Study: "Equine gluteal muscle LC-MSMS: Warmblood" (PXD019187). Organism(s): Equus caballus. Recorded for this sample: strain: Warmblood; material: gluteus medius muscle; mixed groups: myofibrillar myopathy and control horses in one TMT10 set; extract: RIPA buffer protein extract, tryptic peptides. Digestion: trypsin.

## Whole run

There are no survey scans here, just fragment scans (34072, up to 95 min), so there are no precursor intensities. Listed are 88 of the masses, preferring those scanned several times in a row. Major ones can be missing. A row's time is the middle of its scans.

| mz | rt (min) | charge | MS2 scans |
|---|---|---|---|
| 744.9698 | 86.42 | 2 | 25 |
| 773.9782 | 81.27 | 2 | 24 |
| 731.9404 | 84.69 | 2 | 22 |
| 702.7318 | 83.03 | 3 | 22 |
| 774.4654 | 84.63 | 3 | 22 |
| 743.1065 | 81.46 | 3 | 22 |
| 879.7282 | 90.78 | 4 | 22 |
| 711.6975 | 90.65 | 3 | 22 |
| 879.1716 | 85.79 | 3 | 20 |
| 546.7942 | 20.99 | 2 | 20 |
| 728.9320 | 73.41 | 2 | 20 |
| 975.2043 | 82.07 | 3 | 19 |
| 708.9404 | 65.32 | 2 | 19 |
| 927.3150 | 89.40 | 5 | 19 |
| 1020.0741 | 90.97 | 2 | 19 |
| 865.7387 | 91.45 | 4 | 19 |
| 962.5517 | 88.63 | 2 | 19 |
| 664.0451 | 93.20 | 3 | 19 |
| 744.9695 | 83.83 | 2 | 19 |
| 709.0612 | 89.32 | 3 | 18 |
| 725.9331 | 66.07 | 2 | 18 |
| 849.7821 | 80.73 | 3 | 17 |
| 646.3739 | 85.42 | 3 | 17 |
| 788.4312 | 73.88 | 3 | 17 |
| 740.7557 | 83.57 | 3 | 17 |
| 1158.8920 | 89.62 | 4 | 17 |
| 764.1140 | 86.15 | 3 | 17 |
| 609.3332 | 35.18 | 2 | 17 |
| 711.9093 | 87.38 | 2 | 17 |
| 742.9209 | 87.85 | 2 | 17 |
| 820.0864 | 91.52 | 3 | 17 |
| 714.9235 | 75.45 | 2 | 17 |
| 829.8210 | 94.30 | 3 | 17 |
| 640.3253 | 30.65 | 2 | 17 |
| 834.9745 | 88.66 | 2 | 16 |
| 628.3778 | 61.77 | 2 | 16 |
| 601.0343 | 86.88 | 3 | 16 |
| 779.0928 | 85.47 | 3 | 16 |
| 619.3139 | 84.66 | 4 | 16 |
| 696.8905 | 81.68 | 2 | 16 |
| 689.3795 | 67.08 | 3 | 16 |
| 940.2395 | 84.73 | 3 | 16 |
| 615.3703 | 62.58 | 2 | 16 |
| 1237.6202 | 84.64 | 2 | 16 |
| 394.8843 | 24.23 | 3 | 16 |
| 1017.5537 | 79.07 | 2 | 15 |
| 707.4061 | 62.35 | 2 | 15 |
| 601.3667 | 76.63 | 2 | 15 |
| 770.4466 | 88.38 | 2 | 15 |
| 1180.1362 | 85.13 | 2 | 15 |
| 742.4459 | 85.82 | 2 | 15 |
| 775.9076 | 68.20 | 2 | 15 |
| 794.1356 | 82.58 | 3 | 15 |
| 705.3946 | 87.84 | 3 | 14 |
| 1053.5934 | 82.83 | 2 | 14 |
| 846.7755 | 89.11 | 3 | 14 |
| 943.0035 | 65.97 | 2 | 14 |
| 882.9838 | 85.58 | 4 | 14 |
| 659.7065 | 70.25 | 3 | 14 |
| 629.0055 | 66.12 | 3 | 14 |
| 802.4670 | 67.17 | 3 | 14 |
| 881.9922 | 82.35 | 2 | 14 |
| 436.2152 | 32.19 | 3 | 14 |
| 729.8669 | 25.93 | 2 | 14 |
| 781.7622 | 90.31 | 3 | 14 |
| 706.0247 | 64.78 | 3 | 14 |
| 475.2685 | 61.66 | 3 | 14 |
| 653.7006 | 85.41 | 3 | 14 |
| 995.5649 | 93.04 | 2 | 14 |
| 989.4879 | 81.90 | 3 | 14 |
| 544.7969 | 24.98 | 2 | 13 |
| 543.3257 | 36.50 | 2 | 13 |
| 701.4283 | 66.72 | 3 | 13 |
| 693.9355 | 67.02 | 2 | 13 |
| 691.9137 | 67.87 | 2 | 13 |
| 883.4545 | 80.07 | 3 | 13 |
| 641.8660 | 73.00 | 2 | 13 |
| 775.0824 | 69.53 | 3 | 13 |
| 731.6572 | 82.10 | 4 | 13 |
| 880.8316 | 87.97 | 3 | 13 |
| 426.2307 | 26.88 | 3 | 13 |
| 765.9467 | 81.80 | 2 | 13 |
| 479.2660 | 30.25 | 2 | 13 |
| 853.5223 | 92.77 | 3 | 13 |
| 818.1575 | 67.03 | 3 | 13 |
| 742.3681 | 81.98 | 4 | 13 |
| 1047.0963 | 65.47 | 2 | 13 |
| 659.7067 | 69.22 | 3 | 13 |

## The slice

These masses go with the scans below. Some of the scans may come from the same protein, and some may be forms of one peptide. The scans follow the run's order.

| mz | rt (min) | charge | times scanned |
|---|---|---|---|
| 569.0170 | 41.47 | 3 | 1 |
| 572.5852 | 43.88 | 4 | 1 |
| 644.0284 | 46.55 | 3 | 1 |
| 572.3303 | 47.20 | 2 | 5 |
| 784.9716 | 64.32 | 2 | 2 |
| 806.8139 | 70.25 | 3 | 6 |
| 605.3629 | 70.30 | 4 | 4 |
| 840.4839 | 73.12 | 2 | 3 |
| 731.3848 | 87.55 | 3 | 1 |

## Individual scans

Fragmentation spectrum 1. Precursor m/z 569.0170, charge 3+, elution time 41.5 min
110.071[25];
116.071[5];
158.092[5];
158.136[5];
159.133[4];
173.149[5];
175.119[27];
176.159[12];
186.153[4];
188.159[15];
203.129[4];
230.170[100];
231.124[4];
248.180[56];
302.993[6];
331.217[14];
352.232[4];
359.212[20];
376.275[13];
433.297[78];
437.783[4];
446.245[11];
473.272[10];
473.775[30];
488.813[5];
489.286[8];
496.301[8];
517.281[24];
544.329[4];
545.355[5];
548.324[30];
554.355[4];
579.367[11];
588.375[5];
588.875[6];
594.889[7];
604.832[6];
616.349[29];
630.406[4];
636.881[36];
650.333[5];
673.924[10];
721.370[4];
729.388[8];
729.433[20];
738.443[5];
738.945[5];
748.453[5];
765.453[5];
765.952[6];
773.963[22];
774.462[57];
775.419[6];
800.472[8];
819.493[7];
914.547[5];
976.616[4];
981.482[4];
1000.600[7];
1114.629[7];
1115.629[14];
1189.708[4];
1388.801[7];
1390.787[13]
Candidate sequences:
1. [TMT6plex]-ESAVIAK[TMT6plex]DGK[TMT6plex] - 99%
Source protein: Myosin-binding protein C, slow-type (MYBPC1, A0A3Q2L3W6)
Fragment ions:
376.28	y1
433.30	y2
548.32	y3
976.62	y5
488.81	y5²⁺
545.36	y6²⁺
594.89	y7²⁺
630.41	y8²⁺
673.92	y9²⁺
359.21	b1
446.25	b2
517.28	b3
616.35	b4
729.43	b5
800.47	b6
579.37	b7²⁺
636.88	b8²⁺
331.22	a1
489.29	a3
544.33	internal AK[TMT6plex]D
230.17	tag ion

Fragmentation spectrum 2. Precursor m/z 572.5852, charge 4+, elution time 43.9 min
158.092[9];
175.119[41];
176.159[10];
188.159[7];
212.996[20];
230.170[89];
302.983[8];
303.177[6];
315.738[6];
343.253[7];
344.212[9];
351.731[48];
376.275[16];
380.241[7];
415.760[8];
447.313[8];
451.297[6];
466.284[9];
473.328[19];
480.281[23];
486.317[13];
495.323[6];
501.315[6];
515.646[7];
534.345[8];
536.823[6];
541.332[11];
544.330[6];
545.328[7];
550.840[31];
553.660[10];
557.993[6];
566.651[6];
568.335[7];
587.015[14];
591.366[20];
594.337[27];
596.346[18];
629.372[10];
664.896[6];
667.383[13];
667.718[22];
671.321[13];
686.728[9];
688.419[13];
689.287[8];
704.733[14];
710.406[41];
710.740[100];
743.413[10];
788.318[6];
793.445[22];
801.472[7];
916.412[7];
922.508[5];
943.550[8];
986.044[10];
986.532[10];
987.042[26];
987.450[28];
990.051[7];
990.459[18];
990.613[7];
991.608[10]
Candidate sequences:
1. [TMT6plex]-K[TMT6plex]DGAEIDK[TMT6plex]NQVNIR - 99%
Source protein: Myosin-binding protein C, slow-type (MYBPC1, A0A3Q2L3W6)
Fragment ions:
175.12	y1
501.32	y4
629.37	y5
743.41	y6
550.84	y7²⁺
664.90	y9²⁺
793.45	y12²⁺
351.73	b2²⁺
380.24	b3²⁺
415.76	b4²⁺
480.28	b5²⁺
536.82	b6²⁺
594.34	b7²⁺
515.65	b8³⁺
553.66	b9³⁺
596.35	b10³⁺
943.55	b11²⁺
667.38	b12³⁺
158.09	y1-NH3
568.34	p-NH3⁴⁺
230.17	tag ion
667.72	b12³⁺ iso1

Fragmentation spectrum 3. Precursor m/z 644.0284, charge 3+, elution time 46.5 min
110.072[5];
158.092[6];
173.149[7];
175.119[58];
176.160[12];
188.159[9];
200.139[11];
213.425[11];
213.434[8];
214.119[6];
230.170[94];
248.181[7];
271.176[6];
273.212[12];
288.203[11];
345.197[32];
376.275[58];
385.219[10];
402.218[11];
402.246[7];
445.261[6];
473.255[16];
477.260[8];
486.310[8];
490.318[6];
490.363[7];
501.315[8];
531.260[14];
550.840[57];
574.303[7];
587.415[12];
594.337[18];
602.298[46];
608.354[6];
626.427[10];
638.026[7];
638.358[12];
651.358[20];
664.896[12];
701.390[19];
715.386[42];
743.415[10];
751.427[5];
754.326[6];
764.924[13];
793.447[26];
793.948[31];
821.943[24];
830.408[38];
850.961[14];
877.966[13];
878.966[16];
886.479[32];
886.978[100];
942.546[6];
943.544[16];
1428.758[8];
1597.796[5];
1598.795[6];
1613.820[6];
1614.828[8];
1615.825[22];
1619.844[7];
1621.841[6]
Against scan 2, the neutral mass is about 357.25 Da lighter. Recurring here: scan 2's y1, y4, y6, y7²⁺, y9²⁺ and y12²⁺. Shifted by that mass, divided by the ion's charge: scan 2's b11²⁺ to 764.92 (b10²⁺ here).
Candidate sequences:
1. [TMT6plex]-DGAEIDK[TMT6plex]NQVNIR - 99%
Source protein: Myosin-binding protein C, slow-type (MYBPC1, A0A3Q2L3W6)
Fragment ions:
175.12	y1
288.20	y2
402.25	y3
501.32	y4
743.42	y6
550.84	y7²⁺
608.35	y8²⁺
664.90	y9²⁺
793.45	y12²⁺
345.20	b1
402.22	b2
473.26	b3
602.30	b4
715.39	b5
830.41	b6
594.34	b7²⁺
651.36	b8²⁺
764.92	b10²⁺
821.94	b11²⁺
158.09	y1-NH3
271.18	y2-NH3
385.22	y3-NH3
445.26	a3
574.30	a4
638.03	p-H2O³⁺
638.36	p-NH3³⁺
214.12	internal VN
230.17	tag ion
793.95	y12²⁺ iso1

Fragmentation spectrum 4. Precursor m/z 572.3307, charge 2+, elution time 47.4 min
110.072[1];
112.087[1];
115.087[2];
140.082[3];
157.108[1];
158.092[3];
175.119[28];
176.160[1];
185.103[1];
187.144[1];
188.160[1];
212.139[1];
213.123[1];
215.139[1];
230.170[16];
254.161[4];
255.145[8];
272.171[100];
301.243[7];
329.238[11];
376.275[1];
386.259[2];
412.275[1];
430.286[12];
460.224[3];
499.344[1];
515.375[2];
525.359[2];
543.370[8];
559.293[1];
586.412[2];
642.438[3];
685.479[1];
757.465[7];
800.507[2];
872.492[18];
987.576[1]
Candidate sequences:
1. [TMT6plex]-VTIVDDPR - 99%
Source protein: Myosin-binding protein C, slow-type (MYBPC1, A0A3Q2L3W6)
Fragment ions:
175.12	y1
272.17	y2
329.24	b1
430.29	b2
543.37	b3
642.44	b4
757.47	b5
872.49	b6
157.11	y1-H2O
158.09	y1-NH3
254.16	y2-H2O
255.15	y2-NH3
412.28	b2-H2O
525.36	b3-H2O
301.24	a1
515.38	a3
187.14	internal TI-CO
215.14	internal TI
112.09	imm R-NH3
230.17	tag ion

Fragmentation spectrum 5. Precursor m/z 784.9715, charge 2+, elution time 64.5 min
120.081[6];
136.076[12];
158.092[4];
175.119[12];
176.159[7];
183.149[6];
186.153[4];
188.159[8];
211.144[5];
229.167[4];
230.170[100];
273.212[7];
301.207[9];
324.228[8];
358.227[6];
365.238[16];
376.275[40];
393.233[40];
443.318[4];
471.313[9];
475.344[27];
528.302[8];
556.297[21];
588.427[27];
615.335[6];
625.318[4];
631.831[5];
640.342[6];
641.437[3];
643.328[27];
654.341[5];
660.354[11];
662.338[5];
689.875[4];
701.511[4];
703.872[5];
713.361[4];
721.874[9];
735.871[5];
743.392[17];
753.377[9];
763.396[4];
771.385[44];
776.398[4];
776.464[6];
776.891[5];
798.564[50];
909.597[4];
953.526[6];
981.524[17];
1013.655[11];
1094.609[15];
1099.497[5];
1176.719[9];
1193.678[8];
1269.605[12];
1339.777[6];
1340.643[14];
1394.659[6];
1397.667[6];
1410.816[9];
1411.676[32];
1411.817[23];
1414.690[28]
Candidate sequences:
1. [TMT6plex]-YYSQPILVK[TMT6plex] - 99%
Source protein: Myosin-binding protein C, slow-type (MYBPC1, A0A3Q2L3W6)
Fragment ions:
376.28	y1
475.34	y2
588.43	y3
701.51	y4
798.56	y5
1013.66	y7
1176.72	y8
393.23	b1
556.30	b2
643.33	b3
771.39	b4
981.52	b6
1094.61	b7
1193.68	b8
909.60	y6-NH3
625.32	b3-H2O
753.38	b4-H2O
365.24	a1
528.30	a2
615.34	a3
743.39	a4
953.53	a6
776.46	p-NH3²⁺
183.15	internal PI-CO
211.14	internal PI
324.23	internal PIL
136.08	imm Y
230.17	tag ion

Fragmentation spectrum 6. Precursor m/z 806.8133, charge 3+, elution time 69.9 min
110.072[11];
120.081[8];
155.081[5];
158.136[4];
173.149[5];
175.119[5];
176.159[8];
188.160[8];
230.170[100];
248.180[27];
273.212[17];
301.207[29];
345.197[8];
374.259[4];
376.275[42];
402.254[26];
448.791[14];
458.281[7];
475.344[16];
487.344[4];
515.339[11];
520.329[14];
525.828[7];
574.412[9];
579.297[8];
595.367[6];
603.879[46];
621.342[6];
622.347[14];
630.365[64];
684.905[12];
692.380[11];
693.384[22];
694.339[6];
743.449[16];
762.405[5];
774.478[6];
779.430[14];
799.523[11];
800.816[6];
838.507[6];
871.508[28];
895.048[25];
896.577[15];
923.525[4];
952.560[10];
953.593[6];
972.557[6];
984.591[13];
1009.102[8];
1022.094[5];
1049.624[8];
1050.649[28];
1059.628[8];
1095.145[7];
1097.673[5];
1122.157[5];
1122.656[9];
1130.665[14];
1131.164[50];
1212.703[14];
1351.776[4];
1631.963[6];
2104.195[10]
Candidate sequences:
1. [TMT6plex]-ATIDIQIIDRPGPPQVVK[TMT6plex] - 99%
Source protein: Myosin-binding protein C, slow-type (MYBPC1, A0A3Q2L3W6)
Fragment ions:
376.28	y1
475.34	y2
574.41	y3
799.52	y5
896.58	y6
448.79	y6²⁺
953.59	y7
1050.65	y8
525.83	y8²⁺
603.88	y9²⁺
774.48	y12²⁺
838.51	y13²⁺
895.05	y14²⁺
952.56	y15²⁺
1009.10	y16²⁺
1059.63	y17²⁺
301.21	b1
402.25	b2
515.34	b3
630.37	b4
743.45	b5
871.51	b6
984.59	b7
1097.67	b8
1212.70	b9
684.91	b10²⁺
972.56	b16²⁺
1022.09	b17²⁺
595.37	y9-NH3²⁺
1351.78	b10-NH3
273.21	a1
374.26	a2
487.34	a3
800.82	p-H2O³⁺
155.08	internal PG
230.17	tag ion

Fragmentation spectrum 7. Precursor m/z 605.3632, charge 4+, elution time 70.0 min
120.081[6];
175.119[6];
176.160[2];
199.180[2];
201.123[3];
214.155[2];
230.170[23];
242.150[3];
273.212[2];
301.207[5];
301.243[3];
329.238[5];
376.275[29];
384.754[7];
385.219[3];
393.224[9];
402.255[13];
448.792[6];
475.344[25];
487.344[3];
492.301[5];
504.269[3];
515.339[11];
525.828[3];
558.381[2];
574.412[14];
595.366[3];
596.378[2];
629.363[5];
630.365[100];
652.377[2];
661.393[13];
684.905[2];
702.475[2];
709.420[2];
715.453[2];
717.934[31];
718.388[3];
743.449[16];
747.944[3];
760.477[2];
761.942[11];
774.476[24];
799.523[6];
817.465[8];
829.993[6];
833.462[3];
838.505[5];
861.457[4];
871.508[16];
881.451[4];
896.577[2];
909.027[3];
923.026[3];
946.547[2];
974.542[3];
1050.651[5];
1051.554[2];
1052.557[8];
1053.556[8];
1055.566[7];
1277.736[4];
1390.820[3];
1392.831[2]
Same neutral mass as scan 6, in a different charge state and at about the same time. The peaks in common include that scan's y3, y5, y6, y6²⁺, y8, y8²⁺, y12²⁺ and y13²⁺.
Candidate sequences:
1. [TMT6plex]-ATIDIQIIDRPGPPQVVK[TMT6plex] - 99%
Source protein: Myosin-binding protein C, slow-type (MYBPC1, A0A3Q2L3W6)
Fragment ions:
376.28	y1
475.34	y2
574.41	y3
702.48	y4
799.52	y5
896.58	y6
448.79	y6²⁺
1050.65	y8
525.83	y8²⁺
661.39	y10²⁺
717.93	y11²⁺
774.48	y12²⁺
838.51	y13²⁺
301.21	b1
402.26	b2
515.34	b3
630.37	b4
743.45	b5
871.51	b6
684.91	b10²⁺
761.94	b12²⁺
923.03	b15²⁺
595.37	y9-NH3²⁺
709.42	y11-NH3²⁺
829.99	y13-NH3²⁺
273.21	a1
487.34	a3
715.45	a5
214.16	internal IQ-CO
242.15	internal IQ
385.22	internal IDR
230.17	tag ion

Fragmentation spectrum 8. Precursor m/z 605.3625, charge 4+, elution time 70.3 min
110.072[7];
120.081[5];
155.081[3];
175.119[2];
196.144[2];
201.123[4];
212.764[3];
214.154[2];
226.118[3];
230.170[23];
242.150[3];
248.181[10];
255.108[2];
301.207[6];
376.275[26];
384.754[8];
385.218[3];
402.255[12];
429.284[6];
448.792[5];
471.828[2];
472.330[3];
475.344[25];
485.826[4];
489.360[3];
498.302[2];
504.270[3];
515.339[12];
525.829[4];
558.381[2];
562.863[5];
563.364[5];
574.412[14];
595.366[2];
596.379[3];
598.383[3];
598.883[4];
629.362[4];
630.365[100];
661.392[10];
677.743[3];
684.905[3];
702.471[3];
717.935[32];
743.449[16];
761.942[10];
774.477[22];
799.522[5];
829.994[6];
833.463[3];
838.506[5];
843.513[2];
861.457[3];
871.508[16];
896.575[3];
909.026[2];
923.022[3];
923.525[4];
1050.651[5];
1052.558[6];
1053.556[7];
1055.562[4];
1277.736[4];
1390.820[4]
The same precursor as scan 7 and at about the same time. Shared peaks include that scan's y6, y6²⁺, y8, y8²⁺, y10²⁺, y11²⁺, y12²⁺ and y13²⁺.
Candidate sequences:
1. [TMT6plex]-ATIDIQIIDRPGPPQVVK[TMT6plex] - 99%
Source protein: Myosin-binding protein C, slow-type (MYBPC1, A0A3Q2L3W6)
Fragment ions:
376.28	y1
475.34	y2
574.41	y3
702.47	y4
799.52	y5
896.58	y6
448.79	y6²⁺
1050.65	y8
525.83	y8²⁺
661.39	y10²⁺
717.94	y11²⁺
774.48	y12²⁺
838.51	y13²⁺
301.21	b1
402.26	b2
515.34	b3
630.37	b4
743.45	b5
871.51	b6
684.91	b10²⁺
761.94	b12²⁺
923.02	b15²⁺
595.37	y9-NH3²⁺
829.99	y13-NH3²⁺
843.51	a6
155.08	internal PG
214.15	internal IQ-CO
226.12	internal PQ
242.15	internal IQ
385.22	internal IDR
498.30	internal IIDR
230.17	tag ion
923.53	b15²⁺ iso1

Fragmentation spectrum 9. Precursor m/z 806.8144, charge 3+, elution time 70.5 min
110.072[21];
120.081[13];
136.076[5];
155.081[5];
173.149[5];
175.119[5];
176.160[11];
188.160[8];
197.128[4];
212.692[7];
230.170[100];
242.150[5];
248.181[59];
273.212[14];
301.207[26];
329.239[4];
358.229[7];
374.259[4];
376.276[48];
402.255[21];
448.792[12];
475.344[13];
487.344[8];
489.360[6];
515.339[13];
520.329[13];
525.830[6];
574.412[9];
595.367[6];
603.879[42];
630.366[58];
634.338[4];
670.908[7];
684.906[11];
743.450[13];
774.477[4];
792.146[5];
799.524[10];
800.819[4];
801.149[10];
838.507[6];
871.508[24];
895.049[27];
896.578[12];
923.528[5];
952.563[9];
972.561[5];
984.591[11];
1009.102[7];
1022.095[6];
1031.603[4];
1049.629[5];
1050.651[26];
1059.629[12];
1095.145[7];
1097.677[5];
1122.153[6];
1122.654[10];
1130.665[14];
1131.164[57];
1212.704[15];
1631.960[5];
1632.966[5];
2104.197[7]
Same neutral mass as scan 8, at another charge and at about the same time. Shared peaks include that scan's y3, y5, y6, y6²⁺, y8, y8²⁺, y12²⁺ and y13²⁺.
Candidate sequences:
1. [TMT6plex]-ATIDIQIIDRPGPPQVVK[TMT6plex] - 99%
Source protein: Myosin-binding protein C, slow-type (MYBPC1, A0A3Q2L3W6)
Fragment ions:
376.28	y1
475.34	y2
574.41	y3
799.52	y5
896.58	y6
448.79	y6²⁺
1050.65	y8
525.83	y8²⁺
603.88	y9²⁺
774.48	y12²⁺
838.51	y13²⁺
895.05	y14²⁺
952.56	y15²⁺
1009.10	y16²⁺
1059.63	y17²⁺
301.21	b1
402.26	b2
515.34	b3
630.37	b4
743.45	b5
871.51	b6
984.59	b7
1097.68	b8
1212.70	b9
684.91	b10²⁺
972.56	b16²⁺
1022.10	b17²⁺
595.37	y9-NH3²⁺
273.21	a1
374.26	a2
487.34	a3
800.82	p-H2O³⁺
801.15	p-NH3³⁺
155.08	internal PG
242.15	internal IQ
230.17	tag ion

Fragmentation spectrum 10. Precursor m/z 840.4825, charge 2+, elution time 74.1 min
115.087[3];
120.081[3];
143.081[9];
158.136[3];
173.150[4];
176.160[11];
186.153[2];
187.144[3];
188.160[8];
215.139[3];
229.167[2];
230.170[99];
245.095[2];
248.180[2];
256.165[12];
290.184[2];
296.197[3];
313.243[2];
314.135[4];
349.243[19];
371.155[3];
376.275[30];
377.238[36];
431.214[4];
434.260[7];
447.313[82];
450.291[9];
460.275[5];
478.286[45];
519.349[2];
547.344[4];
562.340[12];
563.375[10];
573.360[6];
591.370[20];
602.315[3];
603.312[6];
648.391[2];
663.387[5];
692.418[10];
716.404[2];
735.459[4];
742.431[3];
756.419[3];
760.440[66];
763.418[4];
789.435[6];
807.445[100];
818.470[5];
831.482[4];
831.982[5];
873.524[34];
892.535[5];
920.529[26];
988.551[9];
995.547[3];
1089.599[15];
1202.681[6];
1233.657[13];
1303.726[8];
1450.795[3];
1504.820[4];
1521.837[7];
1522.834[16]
Candidate sequences:
1. [TMT6plex]-FTITDLPTDAK[TMT6plex] - 99%
Source protein: Myosin-binding protein C, slow-type (MYBPC1, A0A3Q2L3W6)
Fragment ions:
376.28	y1
447.31	y2
562.34	y3
663.39	y4
760.44	y5
873.52	y6
988.55	y7
1089.60	y8
1202.68	y9
1303.73	y10
377.24	b1
478.29	b2
591.37	b3
692.42	b4
807.45	b5
920.53	b6
1233.66	b9
742.43	y5-H2O
460.28	b2-H2O
573.36	b3-H2O
789.44	b5-H2O
349.24	a1
450.29	a2
563.38	a3
892.54	a6
831.48	p-H2O²⁺
187.14	internal TI-CO
215.14	internal TI
314.14	internal PTD
431.21	internal TITD
120.08	imm F
230.17	tag ion
831.98	p-H2O²⁺ iso1

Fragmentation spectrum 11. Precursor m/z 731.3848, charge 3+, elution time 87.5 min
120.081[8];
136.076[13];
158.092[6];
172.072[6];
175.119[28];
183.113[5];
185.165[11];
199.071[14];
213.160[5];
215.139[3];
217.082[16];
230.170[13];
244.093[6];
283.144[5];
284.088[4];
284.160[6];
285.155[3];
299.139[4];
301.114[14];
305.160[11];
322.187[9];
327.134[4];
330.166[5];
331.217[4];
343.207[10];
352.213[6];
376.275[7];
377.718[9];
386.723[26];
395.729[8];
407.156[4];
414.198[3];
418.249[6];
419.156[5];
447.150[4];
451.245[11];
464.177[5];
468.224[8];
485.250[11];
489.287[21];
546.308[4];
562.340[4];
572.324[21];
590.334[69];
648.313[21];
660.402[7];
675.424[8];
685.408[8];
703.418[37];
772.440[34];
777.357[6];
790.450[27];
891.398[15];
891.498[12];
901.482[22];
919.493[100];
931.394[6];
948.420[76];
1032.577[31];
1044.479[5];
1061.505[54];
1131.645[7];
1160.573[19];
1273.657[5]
Candidate sequences:
1. [TMT6plex]-TSATISELVIGNEYYFR - 99%
Source protein: Myosin-binding protein C, slow-type (MYBPC1, A0A3Q2L3W6)
Fragment ions:
175.12	y1
322.19	y2
485.25	y3
648.31	y4
777.36	y5
891.40	y6
948.42	y7
1061.51	y8
1160.57	y9
1273.66	y10
331.22	b1
418.25	b2
489.29	b3
590.33	b4
703.42	b5
790.45	b6
919.49	b7
1032.58	b8
1131.65	b9
158.09	y1-NH3
305.16	y2-NH3
468.22	y3-NH3
931.39	y7-NH3
1044.48	y8-NH3
572.32	b4-H2O
685.41	b5-H2O
772.44	b6-H2O
901.48	b7-H2O
562.34	a4
675.42	a5
891.50	a7
172.07	internal GN
185.17	internal LV-CO
199.07	internal SE-H2O
213.16	internal LV
215.14	internal TI
217.08	internal SE
244.09	internal NE
285.16	internal IGN
299.14	internal YY-CO
301.11	internal GNE
327.13	internal YY
330.17	internal ISE
407.16	internal NEY
414.20	internal IGNE
464.18	internal GNEY
120.08	imm F
136.08	imm Y
230.17	tag ion

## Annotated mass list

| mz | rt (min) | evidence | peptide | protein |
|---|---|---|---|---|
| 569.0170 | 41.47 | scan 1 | [TMT6plex]-ESAVIAK[TMT6plex]DGK[TMT6plex] | MYBPC1 |
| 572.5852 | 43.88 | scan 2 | [TMT6plex]-K[TMT6plex]DGAEIDK[TMT6plex]NQVNIR | MYBPC1 |
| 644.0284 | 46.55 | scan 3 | [TMT6plex]-DGAEIDK[TMT6plex]NQVNIR | MYBPC1 |
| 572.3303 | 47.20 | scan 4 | [TMT6plex]-VTIVDDPR | MYBPC1 |
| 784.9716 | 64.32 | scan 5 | [TMT6plex]-YYSQPILVK[TMT6plex] | MYBPC1 |
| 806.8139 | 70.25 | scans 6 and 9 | [TMT6plex]-ATIDIQIIDRPGPPQVVK[TMT6plex] | MYBPC1 |
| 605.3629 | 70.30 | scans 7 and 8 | [TMT6plex]-ATIDIQIIDRPGPPQVVK[TMT6plex] | MYBPC1 |
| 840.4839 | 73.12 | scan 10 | [TMT6plex]-FTITDLPTDAK[TMT6plex] | MYBPC1 |
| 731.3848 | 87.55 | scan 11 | [TMT6plex]-TSATISELVIGNEYYFR | MYBPC1 |

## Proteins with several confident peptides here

- Scans 1, 2, 3, 4, 5, 6, 7, 8, 9, 10 and 11: 8 peptides of Myosin-binding protein C, slow-type (MYBPC1, A0A3Q2L3W6). These scans cover residues 814-824, 842-850, 894-907, 941-958, 1007-1023, 1041-1050 and 1104-1111 of its 1189 residues.